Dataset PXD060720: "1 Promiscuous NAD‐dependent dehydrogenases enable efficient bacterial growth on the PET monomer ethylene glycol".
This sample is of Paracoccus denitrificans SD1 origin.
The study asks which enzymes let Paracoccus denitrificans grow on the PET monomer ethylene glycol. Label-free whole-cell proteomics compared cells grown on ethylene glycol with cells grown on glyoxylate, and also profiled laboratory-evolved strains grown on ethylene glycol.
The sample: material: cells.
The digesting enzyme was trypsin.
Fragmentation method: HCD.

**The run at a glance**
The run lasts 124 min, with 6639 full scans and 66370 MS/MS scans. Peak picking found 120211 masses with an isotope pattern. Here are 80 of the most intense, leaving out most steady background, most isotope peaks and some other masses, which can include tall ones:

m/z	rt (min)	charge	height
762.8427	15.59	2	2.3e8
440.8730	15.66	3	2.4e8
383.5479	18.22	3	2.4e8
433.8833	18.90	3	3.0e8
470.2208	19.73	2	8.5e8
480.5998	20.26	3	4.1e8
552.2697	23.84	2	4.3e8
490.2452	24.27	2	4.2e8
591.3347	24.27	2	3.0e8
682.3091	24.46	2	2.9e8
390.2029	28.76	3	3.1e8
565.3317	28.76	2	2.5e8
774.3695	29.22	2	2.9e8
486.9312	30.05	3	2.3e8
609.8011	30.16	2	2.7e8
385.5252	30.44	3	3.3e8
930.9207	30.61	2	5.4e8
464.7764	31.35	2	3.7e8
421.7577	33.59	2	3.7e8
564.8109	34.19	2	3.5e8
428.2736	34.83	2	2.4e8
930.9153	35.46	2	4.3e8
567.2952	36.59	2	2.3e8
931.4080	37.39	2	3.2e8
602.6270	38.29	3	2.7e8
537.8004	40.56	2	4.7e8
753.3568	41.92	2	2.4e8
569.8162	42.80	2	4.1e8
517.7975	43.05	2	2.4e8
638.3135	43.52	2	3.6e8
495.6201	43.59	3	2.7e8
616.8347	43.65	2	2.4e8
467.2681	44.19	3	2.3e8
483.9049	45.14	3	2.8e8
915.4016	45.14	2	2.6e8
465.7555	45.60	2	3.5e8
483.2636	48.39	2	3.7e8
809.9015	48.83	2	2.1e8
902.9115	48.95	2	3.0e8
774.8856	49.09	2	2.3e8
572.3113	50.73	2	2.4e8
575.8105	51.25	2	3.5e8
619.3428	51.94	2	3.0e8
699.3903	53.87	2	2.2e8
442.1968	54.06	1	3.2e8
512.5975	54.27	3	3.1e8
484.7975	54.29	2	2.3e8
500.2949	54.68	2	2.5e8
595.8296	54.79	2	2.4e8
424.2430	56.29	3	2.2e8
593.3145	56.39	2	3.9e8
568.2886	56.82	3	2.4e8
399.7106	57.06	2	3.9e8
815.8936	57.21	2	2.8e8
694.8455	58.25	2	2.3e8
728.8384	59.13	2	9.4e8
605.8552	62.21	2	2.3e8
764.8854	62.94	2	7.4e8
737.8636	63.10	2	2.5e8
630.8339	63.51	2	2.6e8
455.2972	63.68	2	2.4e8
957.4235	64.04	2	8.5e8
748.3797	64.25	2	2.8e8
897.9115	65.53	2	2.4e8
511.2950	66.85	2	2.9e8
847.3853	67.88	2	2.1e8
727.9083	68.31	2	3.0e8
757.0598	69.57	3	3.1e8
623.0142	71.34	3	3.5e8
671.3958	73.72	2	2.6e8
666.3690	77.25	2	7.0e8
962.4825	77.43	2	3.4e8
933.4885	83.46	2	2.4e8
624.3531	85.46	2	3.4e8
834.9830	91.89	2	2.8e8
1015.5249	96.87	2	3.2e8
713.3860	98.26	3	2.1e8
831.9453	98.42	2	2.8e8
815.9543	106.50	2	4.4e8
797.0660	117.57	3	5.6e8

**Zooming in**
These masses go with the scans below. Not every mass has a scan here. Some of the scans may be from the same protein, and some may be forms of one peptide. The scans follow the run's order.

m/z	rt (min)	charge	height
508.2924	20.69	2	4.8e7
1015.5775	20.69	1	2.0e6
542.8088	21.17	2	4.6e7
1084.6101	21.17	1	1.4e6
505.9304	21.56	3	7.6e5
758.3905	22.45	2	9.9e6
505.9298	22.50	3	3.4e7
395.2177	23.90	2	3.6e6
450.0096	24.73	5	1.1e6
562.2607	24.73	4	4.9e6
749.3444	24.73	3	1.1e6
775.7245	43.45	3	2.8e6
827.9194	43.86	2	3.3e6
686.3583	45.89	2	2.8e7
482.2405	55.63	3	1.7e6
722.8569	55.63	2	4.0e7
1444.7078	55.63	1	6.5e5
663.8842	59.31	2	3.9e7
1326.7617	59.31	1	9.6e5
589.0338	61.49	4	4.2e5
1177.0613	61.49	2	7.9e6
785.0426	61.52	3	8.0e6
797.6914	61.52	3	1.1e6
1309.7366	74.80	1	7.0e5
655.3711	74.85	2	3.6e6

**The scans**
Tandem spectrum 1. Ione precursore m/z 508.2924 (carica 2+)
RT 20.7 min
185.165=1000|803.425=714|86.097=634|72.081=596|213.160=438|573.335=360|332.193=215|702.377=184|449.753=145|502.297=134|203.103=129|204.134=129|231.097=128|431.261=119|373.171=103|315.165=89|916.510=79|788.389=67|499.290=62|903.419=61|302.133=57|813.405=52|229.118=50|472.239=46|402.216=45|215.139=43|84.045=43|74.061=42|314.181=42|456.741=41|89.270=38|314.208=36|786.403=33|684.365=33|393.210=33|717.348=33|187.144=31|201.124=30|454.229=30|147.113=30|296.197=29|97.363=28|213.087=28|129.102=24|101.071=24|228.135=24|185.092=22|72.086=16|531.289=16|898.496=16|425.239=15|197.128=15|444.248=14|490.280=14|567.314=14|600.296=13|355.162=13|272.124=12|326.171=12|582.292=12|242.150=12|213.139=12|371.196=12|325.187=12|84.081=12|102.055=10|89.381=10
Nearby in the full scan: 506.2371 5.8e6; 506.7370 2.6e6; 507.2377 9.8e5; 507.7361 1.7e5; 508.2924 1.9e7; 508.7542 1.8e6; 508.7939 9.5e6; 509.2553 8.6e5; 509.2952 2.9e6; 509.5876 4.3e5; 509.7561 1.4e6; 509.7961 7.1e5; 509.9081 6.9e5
Leading candidate: VLTEAAVQGK (confidence 0.99)
Fragment ions:
72.08,immonium V
74.06,immonium T
84.05,immonium E-H2O
84.08,immonium K-NH3
86.10,immonium L/I
101.07,immonium Q
102.06,immonium E
129.10,y1-H2O+
147.11,y1+
185.17,a2+
187.14,int(LT-CO)
197.13,int(LT-H2O)
203.10,int(TE-CO)
204.13,y2+
213.09,int(TE-H2O)
213.16,b2+
215.14,int(LT)
228.14,int(VQ)
231.10,int(TE)
242.15,int(AAV)
272.12,int(EAA)
296.20,b3-H2O+
302.13,int(TEA)
314.18,y3-H2O+
314.21,b3+
315.17,y3-NH3+
332.19,y3+
373.17,int(TEAA)
393.21,y8-H2O++
402.22,y8++
425.24,b4-H2O+
431.26,y4+
449.75,y9-H2O++
499.29,p-H2O++
502.30,y5+
567.31,b6-H2O+
573.34,y6+
684.37,y7-H2O+
702.38,y7+
786.40,y8-NH3+
803.43,y8+
898.50,y9-H2O+
916.51,y9+

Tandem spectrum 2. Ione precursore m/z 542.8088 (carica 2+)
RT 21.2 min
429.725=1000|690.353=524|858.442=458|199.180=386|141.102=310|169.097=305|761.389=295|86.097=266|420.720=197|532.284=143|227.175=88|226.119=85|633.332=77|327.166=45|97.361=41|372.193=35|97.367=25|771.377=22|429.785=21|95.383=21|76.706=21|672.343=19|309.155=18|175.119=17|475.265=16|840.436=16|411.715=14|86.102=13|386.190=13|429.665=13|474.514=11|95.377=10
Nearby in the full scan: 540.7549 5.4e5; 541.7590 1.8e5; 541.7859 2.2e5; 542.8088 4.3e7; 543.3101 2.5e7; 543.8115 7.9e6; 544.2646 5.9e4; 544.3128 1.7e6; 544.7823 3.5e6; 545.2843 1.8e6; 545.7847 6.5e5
Leading candidate: LIPAGTGGATAR (confidence 0.99)
Fragment ions:
86.10,immonium L/I
141.10,int(PA-CO)
169.10,int(PA)
175.12,y1+
199.18,a2+
226.12,int(PAG)
227.18,b2+
327.17,int(PAGT)
372.19,y9-H2O++
420.72,y10-H2O++
429.73,y10++
475.27,y5+
532.28,y6+
633.33,y7+
672.34,y8-H2O+
690.35,y8+
761.39,y9+
840.44,y10-H2O+
858.44,y10+

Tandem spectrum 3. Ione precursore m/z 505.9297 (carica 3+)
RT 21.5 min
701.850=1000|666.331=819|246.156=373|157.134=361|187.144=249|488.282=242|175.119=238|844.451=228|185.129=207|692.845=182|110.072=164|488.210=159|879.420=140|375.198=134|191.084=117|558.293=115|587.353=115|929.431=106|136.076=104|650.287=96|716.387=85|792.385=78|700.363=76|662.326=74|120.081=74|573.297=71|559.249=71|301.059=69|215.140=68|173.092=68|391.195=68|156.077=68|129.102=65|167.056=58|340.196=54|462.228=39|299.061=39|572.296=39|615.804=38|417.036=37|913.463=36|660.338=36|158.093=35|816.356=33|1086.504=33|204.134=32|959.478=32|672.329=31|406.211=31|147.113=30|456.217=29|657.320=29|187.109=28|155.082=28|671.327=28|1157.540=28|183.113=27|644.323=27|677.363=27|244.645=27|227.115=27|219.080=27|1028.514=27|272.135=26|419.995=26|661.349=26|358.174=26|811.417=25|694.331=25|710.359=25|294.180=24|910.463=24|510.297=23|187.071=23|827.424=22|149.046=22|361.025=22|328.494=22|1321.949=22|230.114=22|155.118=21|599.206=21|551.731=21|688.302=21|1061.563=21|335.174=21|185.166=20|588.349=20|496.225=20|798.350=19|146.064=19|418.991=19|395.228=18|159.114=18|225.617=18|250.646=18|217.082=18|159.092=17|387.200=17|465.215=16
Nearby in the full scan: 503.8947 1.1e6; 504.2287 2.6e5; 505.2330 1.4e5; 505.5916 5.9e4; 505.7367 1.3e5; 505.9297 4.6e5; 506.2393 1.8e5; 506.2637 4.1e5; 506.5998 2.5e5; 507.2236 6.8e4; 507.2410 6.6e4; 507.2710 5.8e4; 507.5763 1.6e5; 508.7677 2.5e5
Leading candidate: IATDRDQEVIEAR (confidence 0.99)
Fragment ions:
155.08,int(AT-H2O)
157.13,a2+
158.09,y1-NH3+
173.09,int(AT)
175.12,y1+
185.13,b2+
217.08,int(TD)
244.65,y4++
246.16,y2+
272.14,int(DR)
294.18,y5++
358.17,y3-NH3+
375.20,y3+
456.22,b8-H2O++
465.22,b8++
488.21,int(TDRD)
488.28,y4+
558.29,y9++
587.35,y5+
615.80,y10++
657.32,y11-H2O++
662.33,b12-H2O++
666.33,y11++
671.33,b12++
672.33,b6+
692.85,y12-H2O++
701.85,y12++
716.39,y6+
827.42,y7-NH3+
844.45,y7+
929.43,b8+
959.48,y8+
Further peaks fit a co-eluting peptide: MSDTAVAMGK/2 at m/z 505.73, with y1+ 147.11, y2+ 204.13, b2+ 219.08, y3+ 335.17, y4+ 406.21, y7+ 677.36, y9+ 879.42

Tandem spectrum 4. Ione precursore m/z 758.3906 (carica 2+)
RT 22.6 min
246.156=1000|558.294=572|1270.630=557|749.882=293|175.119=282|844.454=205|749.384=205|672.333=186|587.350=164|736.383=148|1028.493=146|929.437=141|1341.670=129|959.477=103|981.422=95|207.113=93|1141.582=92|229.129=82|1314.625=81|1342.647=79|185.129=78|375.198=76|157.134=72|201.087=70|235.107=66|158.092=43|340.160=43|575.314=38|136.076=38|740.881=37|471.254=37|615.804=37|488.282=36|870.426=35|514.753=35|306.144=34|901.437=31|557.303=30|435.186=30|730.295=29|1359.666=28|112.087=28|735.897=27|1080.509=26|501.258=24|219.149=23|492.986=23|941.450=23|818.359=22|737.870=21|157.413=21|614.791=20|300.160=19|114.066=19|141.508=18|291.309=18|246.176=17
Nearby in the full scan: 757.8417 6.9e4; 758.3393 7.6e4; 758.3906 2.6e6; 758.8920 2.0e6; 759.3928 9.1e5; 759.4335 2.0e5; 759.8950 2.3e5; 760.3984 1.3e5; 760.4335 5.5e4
The same neutral mass as scan 3, in a different charge state. Recurring here: that scan's y2+, y3+, y4+, y5+, y7+, y8+, y9++ and y10++.
Leading candidate: IATDRDQEVIEAR (confidence 0.99)
Fragment ions:
112.09,immonium R-NH3
157.13,a2+
158.09,y1-NH3+
175.12,y1+
185.13,b2+
201.09,int(EA)
229.13,y2-NH3+
246.16,y2+
375.20,y3+
471.25,y4-NH3+
488.28,y4+
514.75,b9++
557.30,b5+
558.29,y9++
587.35,y5+
615.80,y10++
672.33,b6+
749.38,p-H2O++
749.88,p-NH3++
844.45,y7+
901.44,a8+
929.44,b8+
959.48,y8+
1028.49,b9+
1141.58,b10+
1270.63,b11+
1314.63,y11-NH3+
1341.67,b12+

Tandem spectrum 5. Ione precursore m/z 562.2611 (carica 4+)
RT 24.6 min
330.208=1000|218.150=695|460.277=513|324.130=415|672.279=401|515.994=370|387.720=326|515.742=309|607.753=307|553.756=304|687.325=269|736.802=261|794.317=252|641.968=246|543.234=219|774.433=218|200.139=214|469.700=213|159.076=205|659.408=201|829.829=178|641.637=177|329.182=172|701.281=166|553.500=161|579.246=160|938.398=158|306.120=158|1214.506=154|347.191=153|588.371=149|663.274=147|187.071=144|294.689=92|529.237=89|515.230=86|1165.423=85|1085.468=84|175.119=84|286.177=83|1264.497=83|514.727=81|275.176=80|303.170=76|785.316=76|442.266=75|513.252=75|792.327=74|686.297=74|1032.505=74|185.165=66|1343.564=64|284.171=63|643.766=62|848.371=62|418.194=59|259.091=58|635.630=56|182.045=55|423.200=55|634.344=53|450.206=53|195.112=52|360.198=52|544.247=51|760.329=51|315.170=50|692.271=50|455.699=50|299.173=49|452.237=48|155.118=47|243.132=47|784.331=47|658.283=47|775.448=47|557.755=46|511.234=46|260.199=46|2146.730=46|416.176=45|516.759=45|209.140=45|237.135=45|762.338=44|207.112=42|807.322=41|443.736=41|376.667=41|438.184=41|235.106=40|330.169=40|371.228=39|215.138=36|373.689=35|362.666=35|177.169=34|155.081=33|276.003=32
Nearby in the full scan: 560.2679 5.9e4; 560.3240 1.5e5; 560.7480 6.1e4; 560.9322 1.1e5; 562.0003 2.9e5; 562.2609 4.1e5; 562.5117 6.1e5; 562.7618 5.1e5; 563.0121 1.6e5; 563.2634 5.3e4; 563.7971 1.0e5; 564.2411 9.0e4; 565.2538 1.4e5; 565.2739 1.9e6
Leading candidate: GEHVDRDEFEEEN[Deamidated]AKIEAK (confidence 0.99)
Fragment ions:
159.08,a2+
187.07,b2+
200.14,y2-H2O+
209.14,int(HV-CO)
215.14,int(IE-CO)
218.15,y2+
237.14,int(HV)
243.13,int(IE)
259.09,int(EE)
286.18,y5-NH3++
294.69,y5++
306.12,b3-H2O+
324.13,b3+
329.18,y3-H2O+
330.17,y3-NH3+
330.21,y6++
347.19,y3+
371.23,int(KIE)
387.72,y7++
423.20,b4+
442.27,y4-H2O+
443.74,y8-NH3++
452.24,y8++
460.28,y4+
469.70,b8++
515.74,y17++++
515.99,y17++++ isotope
516.76,y9++
543.23,b9++
557.76,p-H2O++++
588.37,y5+
607.75,b10++
641.64,y16+++
641.97,y16+++ isotope
659.41,y6+
663.27,b11-H2O++
672.28,b11++
687.33,y17+++
736.80,b12++
774.43,y7+
785.32,b13-H2O++
792.33,b7-NH3+
794.32,b13++
829.83,b14++
938.40,b8+
1032.51,y9+
1085.47,b9+
1214.51,b10+
1343.56,b11+

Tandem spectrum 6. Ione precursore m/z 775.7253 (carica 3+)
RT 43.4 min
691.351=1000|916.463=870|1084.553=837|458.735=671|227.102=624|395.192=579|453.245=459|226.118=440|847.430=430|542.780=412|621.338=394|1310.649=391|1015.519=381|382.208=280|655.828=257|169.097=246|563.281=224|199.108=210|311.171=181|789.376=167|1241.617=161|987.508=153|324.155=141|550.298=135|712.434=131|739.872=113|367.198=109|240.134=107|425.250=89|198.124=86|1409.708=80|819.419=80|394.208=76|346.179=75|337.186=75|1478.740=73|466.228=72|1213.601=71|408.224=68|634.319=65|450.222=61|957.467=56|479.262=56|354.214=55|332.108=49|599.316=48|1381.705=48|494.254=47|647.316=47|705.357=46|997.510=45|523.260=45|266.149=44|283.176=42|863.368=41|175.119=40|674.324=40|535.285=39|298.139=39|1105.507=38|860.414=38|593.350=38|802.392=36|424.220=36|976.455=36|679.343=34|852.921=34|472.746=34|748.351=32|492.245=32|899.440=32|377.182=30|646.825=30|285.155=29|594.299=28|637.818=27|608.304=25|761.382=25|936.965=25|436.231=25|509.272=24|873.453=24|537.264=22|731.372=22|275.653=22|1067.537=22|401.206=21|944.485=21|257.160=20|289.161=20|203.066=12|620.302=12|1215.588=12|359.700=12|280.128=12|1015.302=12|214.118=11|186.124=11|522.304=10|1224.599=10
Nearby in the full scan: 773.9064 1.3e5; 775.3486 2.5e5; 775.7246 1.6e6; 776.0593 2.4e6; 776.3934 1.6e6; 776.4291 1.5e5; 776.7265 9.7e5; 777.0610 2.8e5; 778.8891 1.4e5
Leading candidate: no confident match

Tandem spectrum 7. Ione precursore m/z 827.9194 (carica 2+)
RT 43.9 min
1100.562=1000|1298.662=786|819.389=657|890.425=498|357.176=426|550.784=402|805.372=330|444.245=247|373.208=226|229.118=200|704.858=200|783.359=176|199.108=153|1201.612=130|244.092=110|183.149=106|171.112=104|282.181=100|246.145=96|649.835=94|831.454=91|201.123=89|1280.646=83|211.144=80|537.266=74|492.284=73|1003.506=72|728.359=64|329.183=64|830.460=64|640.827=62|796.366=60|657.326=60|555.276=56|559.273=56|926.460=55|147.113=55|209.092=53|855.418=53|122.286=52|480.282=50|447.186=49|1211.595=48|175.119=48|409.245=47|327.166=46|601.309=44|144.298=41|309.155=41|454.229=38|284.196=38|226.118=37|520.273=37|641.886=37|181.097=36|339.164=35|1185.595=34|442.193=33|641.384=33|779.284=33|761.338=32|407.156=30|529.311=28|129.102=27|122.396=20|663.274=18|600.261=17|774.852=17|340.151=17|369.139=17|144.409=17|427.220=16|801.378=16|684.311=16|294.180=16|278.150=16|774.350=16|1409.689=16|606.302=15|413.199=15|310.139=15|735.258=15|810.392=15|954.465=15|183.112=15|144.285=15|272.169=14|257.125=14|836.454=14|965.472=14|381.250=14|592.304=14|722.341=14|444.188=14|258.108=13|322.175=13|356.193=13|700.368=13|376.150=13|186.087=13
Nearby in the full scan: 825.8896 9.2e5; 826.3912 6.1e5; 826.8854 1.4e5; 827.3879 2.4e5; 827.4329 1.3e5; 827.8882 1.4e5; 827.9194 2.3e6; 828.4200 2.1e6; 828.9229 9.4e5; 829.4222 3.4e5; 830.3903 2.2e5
Leading candidate: unassigned

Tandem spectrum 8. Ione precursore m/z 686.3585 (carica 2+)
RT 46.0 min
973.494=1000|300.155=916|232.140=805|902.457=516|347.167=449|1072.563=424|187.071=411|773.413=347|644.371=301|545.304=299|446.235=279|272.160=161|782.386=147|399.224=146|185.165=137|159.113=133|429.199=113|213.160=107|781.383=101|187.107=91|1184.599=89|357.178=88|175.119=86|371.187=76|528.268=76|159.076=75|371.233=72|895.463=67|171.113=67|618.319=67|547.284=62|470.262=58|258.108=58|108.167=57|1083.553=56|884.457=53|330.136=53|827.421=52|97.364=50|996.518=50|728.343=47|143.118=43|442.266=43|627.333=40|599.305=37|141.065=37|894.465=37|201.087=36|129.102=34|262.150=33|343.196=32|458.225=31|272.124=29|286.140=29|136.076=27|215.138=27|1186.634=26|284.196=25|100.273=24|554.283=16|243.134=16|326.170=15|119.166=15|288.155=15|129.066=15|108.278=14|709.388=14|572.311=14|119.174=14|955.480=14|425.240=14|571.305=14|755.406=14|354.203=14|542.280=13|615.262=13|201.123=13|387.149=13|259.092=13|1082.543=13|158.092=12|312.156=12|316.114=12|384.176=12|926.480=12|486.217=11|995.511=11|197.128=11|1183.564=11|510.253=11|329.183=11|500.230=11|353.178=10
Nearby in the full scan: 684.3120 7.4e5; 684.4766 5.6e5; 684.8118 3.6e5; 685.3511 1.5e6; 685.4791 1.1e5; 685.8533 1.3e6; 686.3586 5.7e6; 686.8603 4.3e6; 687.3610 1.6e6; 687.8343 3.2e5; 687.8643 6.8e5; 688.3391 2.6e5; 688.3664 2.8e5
Leading candidate: LDAEARAERQGR (confidence 0.30)
Fragment ions:
158.09,y1-NH3+
175.12,y1+
201.12,a2+
232.14,y2+
272.12,int(AEA)
272.16,a3+
300.16,b3+
316.11,int(DAE)
387.15,int(DAEA)
429.20,b4+
500.23,b5+
528.27,y9-NH3++
599.31,b11++
627.33,y5-H2O+
1072.56,y9+
Further peaks fit a co-eluting peptide: SVTSTLYAGVESR/2 at m/z 685.35, with b2+ 187.11, y2+ 262.15, b3+ 288.16, y5+ 547.28, y6+ 618.32, y7+ 781.38, y8+ 894.47, y9+ 995.51, y10+ 1082.54

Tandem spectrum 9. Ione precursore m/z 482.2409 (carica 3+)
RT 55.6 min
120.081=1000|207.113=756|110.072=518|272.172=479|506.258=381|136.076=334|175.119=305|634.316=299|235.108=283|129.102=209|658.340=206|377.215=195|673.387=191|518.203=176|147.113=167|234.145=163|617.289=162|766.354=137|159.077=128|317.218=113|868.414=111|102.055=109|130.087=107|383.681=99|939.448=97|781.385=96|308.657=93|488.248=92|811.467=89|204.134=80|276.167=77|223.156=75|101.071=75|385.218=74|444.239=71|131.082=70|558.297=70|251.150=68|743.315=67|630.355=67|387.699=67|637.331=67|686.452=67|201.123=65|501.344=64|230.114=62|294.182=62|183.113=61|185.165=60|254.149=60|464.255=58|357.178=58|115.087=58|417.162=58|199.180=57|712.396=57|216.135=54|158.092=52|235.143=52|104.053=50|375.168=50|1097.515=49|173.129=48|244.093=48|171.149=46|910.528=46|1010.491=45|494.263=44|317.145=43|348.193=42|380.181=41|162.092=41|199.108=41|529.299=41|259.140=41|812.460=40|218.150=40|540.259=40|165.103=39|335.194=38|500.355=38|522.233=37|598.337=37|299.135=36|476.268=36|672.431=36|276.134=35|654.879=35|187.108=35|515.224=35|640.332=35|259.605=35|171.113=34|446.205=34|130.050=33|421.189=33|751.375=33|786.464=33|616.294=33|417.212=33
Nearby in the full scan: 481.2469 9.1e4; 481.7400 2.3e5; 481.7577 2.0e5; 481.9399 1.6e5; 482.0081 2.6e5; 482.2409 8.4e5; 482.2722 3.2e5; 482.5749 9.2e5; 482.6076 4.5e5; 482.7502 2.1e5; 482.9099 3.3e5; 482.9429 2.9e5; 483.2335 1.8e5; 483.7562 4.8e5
Leading candidate: SFISAASFQETTR (confidence 0.99)
Fragment ions:
101.07,immonium Q
102.06,immonium E
120.08,immonium F
131.08,int(SA-CO)
158.09,y1-NH3+
159.08,int(SA)
173.13,int(IS-CO)
175.12,y1+
183.11,int(IS-H2O)
201.12,int(IS)
207.11,a2+
230.11,int(SAA)
235.11,b2+
259.14,y2-NH3+
276.13,int(FQ)
276.17,y2+
308.66,y5-H2O++
317.15,int(SAAS)
348.19,b3+
377.22,y3+
417.21,b4-H2O+
488.25,b5-H2O+
506.26,b5+
540.26,y10-H2O++
617.29,y5-NH3+
634.32,y5+
781.39,y6+
868.41,y7+
1010.49,y9+
1097.52,y10+

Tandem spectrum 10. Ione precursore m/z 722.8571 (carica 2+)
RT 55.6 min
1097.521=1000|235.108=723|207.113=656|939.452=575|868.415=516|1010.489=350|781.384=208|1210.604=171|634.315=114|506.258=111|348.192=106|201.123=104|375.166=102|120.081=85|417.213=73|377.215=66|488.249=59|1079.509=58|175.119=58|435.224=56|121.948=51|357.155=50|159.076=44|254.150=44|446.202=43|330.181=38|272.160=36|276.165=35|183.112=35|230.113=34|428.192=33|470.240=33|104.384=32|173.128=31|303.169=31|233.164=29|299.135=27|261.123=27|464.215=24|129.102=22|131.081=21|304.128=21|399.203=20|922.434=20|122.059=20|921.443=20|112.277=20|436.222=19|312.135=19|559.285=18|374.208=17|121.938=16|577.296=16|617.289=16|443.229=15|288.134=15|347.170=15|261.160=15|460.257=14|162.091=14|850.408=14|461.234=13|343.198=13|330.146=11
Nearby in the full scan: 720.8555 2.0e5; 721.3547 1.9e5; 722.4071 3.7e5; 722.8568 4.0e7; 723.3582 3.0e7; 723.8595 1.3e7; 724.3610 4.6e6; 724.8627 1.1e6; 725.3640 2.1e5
Same neutral mass as scan 9, in a different charge state and at about the same time. Recurring here: that scan's y1+, y2+, y3+, y5+, y6+, y7+, y9+ and y10+.
Leading candidate: SFISAASFQETTR (confidence 0.99)
Fragment ions:
120.08,immonium F
131.08,int(SA-CO)
159.08,int(SA)
173.13,int(IS-CO)
175.12,y1+
183.11,int(IS-H2O)
201.12,int(IS)
207.11,a2+
230.11,int(SAA)
233.16,int(FI-CO)
235.11,b2+
254.15,int(ISA-H2O)
261.16,int(FI)
272.16,int(ISA)
276.17,y2+
330.18,b3-H2O+
343.20,int(ISAA)
348.19,b3+
377.22,y3+
417.21,b4-H2O+
435.22,b4+
488.25,b5-H2O+
506.26,b5+
559.29,b6-H2O+
577.30,b6+
617.29,y5-NH3+
634.32,y5+
781.38,y6+
850.41,y7-H2O+
868.42,y7+
921.44,b9-H2O+
922.43,b9-NH3+
939.45,b9+
1010.49,y9+
1079.51,y10-H2O+
1097.52,y10+
1210.60,y11+

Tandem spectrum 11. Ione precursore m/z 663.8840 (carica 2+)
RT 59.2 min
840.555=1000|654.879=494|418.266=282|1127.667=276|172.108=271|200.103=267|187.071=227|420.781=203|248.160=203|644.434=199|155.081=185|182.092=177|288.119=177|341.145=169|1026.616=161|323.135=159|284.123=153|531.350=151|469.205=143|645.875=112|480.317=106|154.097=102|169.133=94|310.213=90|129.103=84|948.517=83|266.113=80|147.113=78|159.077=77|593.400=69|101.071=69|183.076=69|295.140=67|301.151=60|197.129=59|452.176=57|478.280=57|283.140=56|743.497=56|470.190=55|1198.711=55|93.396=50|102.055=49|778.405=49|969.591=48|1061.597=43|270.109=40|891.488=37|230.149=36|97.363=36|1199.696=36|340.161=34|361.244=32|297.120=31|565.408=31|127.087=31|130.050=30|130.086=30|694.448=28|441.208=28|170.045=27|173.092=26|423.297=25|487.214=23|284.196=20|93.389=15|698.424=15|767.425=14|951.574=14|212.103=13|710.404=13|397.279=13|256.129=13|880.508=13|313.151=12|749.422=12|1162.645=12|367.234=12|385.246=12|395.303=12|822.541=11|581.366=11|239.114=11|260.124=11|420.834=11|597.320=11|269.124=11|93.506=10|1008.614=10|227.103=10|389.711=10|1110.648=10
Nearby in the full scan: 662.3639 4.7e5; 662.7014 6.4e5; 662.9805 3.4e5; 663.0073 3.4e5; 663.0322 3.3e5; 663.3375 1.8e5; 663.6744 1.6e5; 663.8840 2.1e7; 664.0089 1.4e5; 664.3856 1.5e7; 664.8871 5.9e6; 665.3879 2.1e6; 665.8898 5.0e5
Leading candidate: QATGEPVLLGITK (confidence 0.99)
Fragment ions:
101.07,a1+
102.06,immonium E
129.10,y1-H2O+
130.09,y1-NH3+
147.11,y1+
155.08,int(AT-H2O)
159.08,int(TG)
169.13,int(PV-CO)
172.11,a2+
173.09,int(AT)
182.09,b2-H2O+
183.08,b2-NH3+
187.07,int(GE)
197.13,int(PV)
200.10,b2+
227.10,int(EP)
230.15,y2-H2O+
248.16,y2+
270.11,int(TGE-H2O)
283.14,b3-H2O+
284.12,b3-NH3+
284.20,int(LLG)
288.12,int(TGE)
301.15,b3+
310.21,int(PVL)
340.16,b4-H2O+
341.15,b4-NH3+
361.24,y3+
385.25,int(LGIT)
397.28,int(LLGI)
418.27,y4+
420.78,y8++
423.30,int(PVLL)
469.21,b5-H2O+
470.19,b5-NH3+
480.32,int(PVLLG)
487.21,b5+
531.35,y5+
593.40,int(PVLLGI)
644.43,y6+
654.88,p-H2O++
743.50,y7+
778.41,b8-H2O+
822.54,y8-H2O+
840.56,y8+
891.49,b9-H2O+
948.52,b10-H2O+
969.59,y9+
1008.61,y10-H2O+
1026.62,y10+
1061.60,b11-H2O+
1110.65,y11-NH3+
1127.67,y11+
1162.65,b12-H2O+
1198.71,y12+

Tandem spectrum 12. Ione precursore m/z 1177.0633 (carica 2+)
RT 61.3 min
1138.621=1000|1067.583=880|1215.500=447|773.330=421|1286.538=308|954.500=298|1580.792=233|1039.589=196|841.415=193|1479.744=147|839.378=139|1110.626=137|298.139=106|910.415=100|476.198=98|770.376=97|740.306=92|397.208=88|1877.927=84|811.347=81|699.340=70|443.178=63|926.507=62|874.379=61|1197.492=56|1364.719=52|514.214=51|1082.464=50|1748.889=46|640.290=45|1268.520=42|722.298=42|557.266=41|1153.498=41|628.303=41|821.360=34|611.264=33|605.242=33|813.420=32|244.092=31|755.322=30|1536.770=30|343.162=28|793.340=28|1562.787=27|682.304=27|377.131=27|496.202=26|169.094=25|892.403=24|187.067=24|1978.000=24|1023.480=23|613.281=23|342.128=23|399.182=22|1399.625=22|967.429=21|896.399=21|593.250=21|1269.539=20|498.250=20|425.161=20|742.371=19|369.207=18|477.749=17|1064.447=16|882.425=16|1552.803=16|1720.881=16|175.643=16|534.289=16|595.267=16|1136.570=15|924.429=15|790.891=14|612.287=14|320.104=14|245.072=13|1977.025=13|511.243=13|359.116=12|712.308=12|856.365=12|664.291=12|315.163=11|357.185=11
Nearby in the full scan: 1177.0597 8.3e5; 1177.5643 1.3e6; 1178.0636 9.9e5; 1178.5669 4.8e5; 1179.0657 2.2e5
Leading candidate: RAEAEAAAALIAPEDTPAEVGGED (confidence 0.99)
Fragment ions:
244.09,int(GGE)
298.14,int(APE)
342.13,int(PED)
343.16,int(AEAA)
357.19,b3+
359.12,y4-H2O+
377.13,y4+
397.21,int(PAEV)
443.18,int(PEDT)
476.20,y5+
557.27,b5+
605.24,y6+
611.26,int(PEDTPA)
628.30,b6+
699.34,b7+
755.32,y8-H2O+
770.38,b8+
773.33,y8+
813.42,a9+
841.42,b9+
856.37,y9-H2O+
874.38,y9+
926.51,a10+
954.50,b10+
1039.59,a11+
1067.58,b11+
1110.63,a12+
1138.62,b12+
1197.49,y12-H2O+
1215.50,y12+
1268.52,y13-H2O+
1286.54,y13+
1364.72,b14+
1399.63,y14+
1479.74,b15+
1552.80,a16+
1562.79,b16-H2O+
1580.79,b16+
1720.88,a18+
1748.89,b18+
1877.93,b19+

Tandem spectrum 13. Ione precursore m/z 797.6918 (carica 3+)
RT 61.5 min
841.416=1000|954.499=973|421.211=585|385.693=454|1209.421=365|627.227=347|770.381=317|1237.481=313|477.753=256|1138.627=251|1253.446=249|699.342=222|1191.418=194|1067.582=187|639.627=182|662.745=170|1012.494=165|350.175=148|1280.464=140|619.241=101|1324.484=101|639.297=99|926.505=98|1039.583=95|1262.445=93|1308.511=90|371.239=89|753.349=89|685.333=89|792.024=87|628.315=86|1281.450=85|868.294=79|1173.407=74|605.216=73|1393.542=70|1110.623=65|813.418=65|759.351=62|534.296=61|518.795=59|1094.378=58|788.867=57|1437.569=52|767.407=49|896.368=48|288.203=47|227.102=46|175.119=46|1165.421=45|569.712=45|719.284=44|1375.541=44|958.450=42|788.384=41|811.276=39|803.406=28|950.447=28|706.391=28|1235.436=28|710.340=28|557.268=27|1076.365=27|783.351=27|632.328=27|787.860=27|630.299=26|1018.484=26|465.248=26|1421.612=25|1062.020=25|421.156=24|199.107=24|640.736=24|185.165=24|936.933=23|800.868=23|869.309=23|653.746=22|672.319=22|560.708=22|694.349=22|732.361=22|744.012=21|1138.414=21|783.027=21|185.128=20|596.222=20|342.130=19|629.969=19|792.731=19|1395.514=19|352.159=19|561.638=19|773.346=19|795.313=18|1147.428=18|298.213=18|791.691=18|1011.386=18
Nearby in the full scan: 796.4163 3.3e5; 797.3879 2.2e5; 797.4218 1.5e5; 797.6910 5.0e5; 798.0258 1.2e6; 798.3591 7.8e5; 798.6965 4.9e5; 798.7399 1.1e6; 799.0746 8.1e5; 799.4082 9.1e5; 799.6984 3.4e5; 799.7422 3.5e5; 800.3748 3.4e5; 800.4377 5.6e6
Leading candidate: RAEAEAAAALIAPEDTPAEVGGED + a calcium ion in place of two protons (+37.947 Da) (site open) (confidence 0.40)
Fragment ions:
185.13,int(AL)
199.11,int(TP)
298.21,int(ALI)
350.18,b7++
385.69,b8++
421.21,b9++
477.75,b10++
534.30,b11++
557.27,b5+
699.34,b7+
753.35,b8-NH3+
759.35,b15++
770.38,b8+
791.69,p-H2O+++
800.87,b16-H2O++
813.42,a9+
841.42,b9+
926.51,a10+
954.50,b10+
1039.58,a11+
1067.58,b11+
1110.62,a12+
1138.63,b12+
1235.44,y12-H2O+
1253.45,y12+
1324.48,y13+
1437.57,y14+

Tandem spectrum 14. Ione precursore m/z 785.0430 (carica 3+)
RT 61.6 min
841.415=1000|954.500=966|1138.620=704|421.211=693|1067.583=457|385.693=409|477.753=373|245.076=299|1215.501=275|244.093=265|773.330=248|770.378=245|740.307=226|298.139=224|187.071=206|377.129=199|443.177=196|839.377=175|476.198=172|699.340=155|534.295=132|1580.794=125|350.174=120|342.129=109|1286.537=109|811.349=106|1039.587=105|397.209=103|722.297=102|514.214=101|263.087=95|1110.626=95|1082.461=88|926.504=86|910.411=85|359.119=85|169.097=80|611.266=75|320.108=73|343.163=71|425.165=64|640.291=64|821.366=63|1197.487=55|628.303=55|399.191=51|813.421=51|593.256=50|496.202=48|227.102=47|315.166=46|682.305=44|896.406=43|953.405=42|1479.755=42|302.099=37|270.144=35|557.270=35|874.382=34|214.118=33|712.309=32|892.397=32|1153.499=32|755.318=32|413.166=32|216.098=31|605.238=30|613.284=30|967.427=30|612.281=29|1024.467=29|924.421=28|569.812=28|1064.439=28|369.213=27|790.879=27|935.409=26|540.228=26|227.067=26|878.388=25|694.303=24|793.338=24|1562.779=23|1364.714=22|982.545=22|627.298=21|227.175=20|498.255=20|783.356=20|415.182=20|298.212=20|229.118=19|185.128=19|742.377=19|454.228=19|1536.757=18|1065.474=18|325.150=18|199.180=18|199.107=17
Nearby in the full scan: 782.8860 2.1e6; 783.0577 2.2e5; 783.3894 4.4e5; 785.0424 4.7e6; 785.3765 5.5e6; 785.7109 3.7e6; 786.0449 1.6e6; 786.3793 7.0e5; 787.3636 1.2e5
The same neutral mass as scan 12, at another charge and at about the same time. Recurring here: scan 12's b16+, y4+, y5+, y6+, y8+, y9+, y12+ and y13+.
Leading candidate: RAEAEAAAALIAPEDTPAEVGGED (confidence 0.99)
Fragment ions:
169.10,int(AP)
185.13,int(AL)
187.07,int(GE)
199.11,int(TP)
199.18,int(LI-CO)
214.12,int(AAA)
227.10,int(PE)
227.18,int(LI)
229.12,int(EV)
244.09,int(GGE)
245.08,y2-H2O+
263.09,y2+
270.14,int(TPA)
298.14,int(APE)
298.21,int(ALI)
302.10,y3-H2O+
320.11,y3+
342.13,int(PED)
343.16,int(AEAA)
350.17,b7++
359.12,y4-H2O+
377.13,y4+
385.69,b8++
397.21,int(PAEV)
413.17,int(APED)
421.21,b9++
443.18,int(PEDT)
454.23,int(PAEVG)
476.20,y5+
477.75,b10++
534.30,b11++
540.23,int(PEDTP)
557.27,b5+
569.81,b12++
605.24,y6+
611.27,int(PEDTPA)
628.30,b6+
699.34,b7+
755.32,y8-H2O+
770.38,b8+
773.33,y8+
813.42,a9+
841.42,b9+
874.38,y9+
926.50,a10+
954.50,b10+
1039.59,a11+
1067.58,b11+
1110.63,a12+
1138.62,b12+
1197.49,y12-H2O+
1215.50,y12+
1286.54,y13+
1364.71,b14+
1479.76,b15+
1562.78,b16-H2O+
1580.79,b16+

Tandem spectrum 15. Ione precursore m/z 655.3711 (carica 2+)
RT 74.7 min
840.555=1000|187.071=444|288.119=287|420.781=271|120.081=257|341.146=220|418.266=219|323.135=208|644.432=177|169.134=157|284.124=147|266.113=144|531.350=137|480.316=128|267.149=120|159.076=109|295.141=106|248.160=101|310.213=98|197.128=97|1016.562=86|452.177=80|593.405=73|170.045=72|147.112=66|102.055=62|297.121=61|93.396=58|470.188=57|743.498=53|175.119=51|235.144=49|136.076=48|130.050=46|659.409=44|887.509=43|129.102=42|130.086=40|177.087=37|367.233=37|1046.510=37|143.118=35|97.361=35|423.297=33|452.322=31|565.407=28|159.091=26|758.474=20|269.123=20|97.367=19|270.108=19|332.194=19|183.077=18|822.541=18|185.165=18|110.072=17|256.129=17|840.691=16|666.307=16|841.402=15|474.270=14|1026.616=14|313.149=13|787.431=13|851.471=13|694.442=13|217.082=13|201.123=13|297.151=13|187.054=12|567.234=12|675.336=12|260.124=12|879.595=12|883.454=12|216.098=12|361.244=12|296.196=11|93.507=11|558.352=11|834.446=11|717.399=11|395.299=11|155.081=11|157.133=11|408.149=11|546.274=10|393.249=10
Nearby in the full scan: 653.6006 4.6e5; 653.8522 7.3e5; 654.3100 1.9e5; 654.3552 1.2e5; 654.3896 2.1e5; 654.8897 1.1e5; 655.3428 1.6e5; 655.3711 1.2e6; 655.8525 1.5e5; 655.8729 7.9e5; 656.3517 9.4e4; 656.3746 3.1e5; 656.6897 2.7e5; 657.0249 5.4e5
Relative to scan 11, this peptide measures about 17.03 Da lighter. Shared peaks include scan 11's y3+, y4+, y5+, y6+, y7+, y8+, y8++ and y10+. Shifted by that mass: that scan's b2+ to 183.08, b3+ to 284.12, b5+ to 470.19.
Leading candidate: [Gln->pyro-Glu]-QATGEPVLLGITK (confidence 0.99)
Fragment ions:
102.06,immonium E
129.10,y1-H2O+
130.09,y1-NH3+
147.11,y1+
155.08,a2+
159.08,int(TG)
169.13,int(PV-CO)
183.08,b2+
187.07,int(GE)
197.13,int(PV)
248.16,y2+
256.13,a3+
266.11,b3-H2O+
270.11,int(TGE-H2O)
284.12,b3+
288.12,int(TGE)
310.21,int(PVL)
313.15,a4+
323.14,b4-H2O+
341.15,b4+
361.24,y3+
418.27,y4+
420.78,y8++
423.30,int(PVLL)
452.18,b5-H2O+
470.19,b5+
480.32,int(PVLLG)
531.35,y5+
567.23,b6+
593.41,int(PVLLGI)
644.43,y6+
666.31,b7+
743.50,y7+
822.54,y8-H2O+
840.56,y8+
1026.62,y10+
Further peaks fit a co-eluting peptide: FFEEVTLLGQK/2 at m/z 655.85, with b2+ 295.14, y3+ 332.19, y6+ 659.41, y7+ 758.47, y9+ 1016.56

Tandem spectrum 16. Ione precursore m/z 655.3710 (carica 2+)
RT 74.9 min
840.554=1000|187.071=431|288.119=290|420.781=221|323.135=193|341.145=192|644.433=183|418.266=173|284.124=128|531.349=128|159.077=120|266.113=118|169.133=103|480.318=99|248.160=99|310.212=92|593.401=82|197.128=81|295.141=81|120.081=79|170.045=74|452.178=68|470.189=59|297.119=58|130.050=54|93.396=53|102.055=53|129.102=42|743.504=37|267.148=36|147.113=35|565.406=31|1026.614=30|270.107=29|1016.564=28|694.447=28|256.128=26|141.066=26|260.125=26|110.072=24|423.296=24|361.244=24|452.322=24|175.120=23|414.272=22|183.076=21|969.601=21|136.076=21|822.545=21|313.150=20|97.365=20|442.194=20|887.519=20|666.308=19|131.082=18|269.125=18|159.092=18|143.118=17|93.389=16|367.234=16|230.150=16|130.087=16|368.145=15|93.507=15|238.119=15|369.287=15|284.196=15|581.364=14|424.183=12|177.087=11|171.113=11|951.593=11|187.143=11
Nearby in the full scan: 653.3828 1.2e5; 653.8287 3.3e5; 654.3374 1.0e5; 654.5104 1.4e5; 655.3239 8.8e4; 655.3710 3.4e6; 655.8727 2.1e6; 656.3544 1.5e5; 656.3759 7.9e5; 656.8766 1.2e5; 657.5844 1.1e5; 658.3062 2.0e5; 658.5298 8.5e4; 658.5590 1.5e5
The same precursor as scan 15 and at about the same time. Recurring here: that scan's y3+, y4+, y5+, y6+, y7+, y8+, y8++ and y10+.
Leading candidate: [Gln->pyro-Glu]-QATGEPVLLGITK (confidence 0.99)
Fragment ions:
102.06,immonium E
129.10,y1-H2O+
130.09,y1-NH3+
131.08,int(TG-CO)
141.07,int(TG-H2O)
143.12,int(LG-CO)
147.11,y1+
159.08,int(TG)
169.13,int(PV-CO)
171.11,int(LG)
183.08,b2+
187.07,int(GE)
197.13,int(PV)
230.15,y2-H2O+
248.16,y2+
256.13,a3+
266.11,b3-H2O+
270.11,int(TGE-H2O)
284.12,b3+
284.20,int(LLG)
288.12,int(TGE)
310.21,int(PVL)
313.15,a4+
323.14,b4-H2O+
341.15,b4+
361.24,y3+
418.27,y4+
420.78,y8++
423.30,int(PVLL)
442.19,a5+
452.18,b5-H2O+
470.19,b5+
480.32,int(PVLLG)
531.35,y5+
593.40,int(PVLLGI)
644.43,y6+
666.31,b7+
743.50,y7+
822.55,y8-H2O+
840.55,y8+
951.59,y9-H2O+
969.60,y9+
1026.61,y10+

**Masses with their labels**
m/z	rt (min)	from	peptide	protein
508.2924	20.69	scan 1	VLTEAAVQGK	rpoC
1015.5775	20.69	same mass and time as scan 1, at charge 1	VLTEAAVQGK	rpoC
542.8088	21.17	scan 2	LIPAGTGGATAR	rpoC
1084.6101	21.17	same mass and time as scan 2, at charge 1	LIPAGTGGATAR	rpoC
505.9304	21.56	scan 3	IATDRDQEVIEAR	rpoC
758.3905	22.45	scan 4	IATDRDQEVIEAR	rpoC
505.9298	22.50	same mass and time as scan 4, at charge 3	IATDRDQEVIEAR	rpoC
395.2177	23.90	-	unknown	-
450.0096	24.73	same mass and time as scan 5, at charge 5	GEHVDRDEFEEEN[Deamidated]AKIEAK	rpoC
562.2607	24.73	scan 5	GEHVDRDEFEEEN[Deamidated]AKIEAK	rpoC
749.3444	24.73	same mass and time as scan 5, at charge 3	GEHVDRDEFEEEN[Deamidated]AKIEAK	rpoC
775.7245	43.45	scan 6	unknown	-
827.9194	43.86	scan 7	unknown	-
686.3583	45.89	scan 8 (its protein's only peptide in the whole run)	LDAEARAERQGR (only a guess)	ATPase (A0A533I1R8), if the peptide is right (rests on one peptide)
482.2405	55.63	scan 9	SFISAASFQETTR	rpoC
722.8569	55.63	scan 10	SFISAASFQETTR	rpoC
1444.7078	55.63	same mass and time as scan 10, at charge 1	SFISAASFQETTR	rpoC
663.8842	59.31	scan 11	QATGEPVLLGITK	rpoC
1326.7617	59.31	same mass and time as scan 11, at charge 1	QATGEPVLLGITK	rpoC
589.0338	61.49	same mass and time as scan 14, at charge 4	RAEAEAAAALIAPEDTPAEVGGED	rpoC
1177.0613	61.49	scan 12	RAEAEAAAALIAPEDTPAEVGGED	rpoC
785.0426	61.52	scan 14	RAEAEAAAALIAPEDTPAEVGGED	rpoC
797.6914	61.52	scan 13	RAEAEAAAALIAPEDTPAEVGGED, carrying a calcium ion in place of two protons (+37.947 Da) at an undetermined site (only a guess)	rpoC, if the peptide is right
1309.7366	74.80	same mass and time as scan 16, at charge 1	[Gln->pyro-Glu]-QATGEPVLLGITK	rpoC
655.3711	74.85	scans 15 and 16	[Gln->pyro-Glu]-QATGEPVLLGITK	rpoC

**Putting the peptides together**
- Scans 1, 2, 3, 4, 5, 9, 10, 11, 12, 14, 15 and 16: 7 peptides of DNA-directed RNA polymerase subunit beta' (rpoC, A1B017). These scans cover residues 1272-1290, 1294-1306, 1313-1335, 1351-1362 and 1366-1402 of its 1402 residues. Scan 13 may belong here too.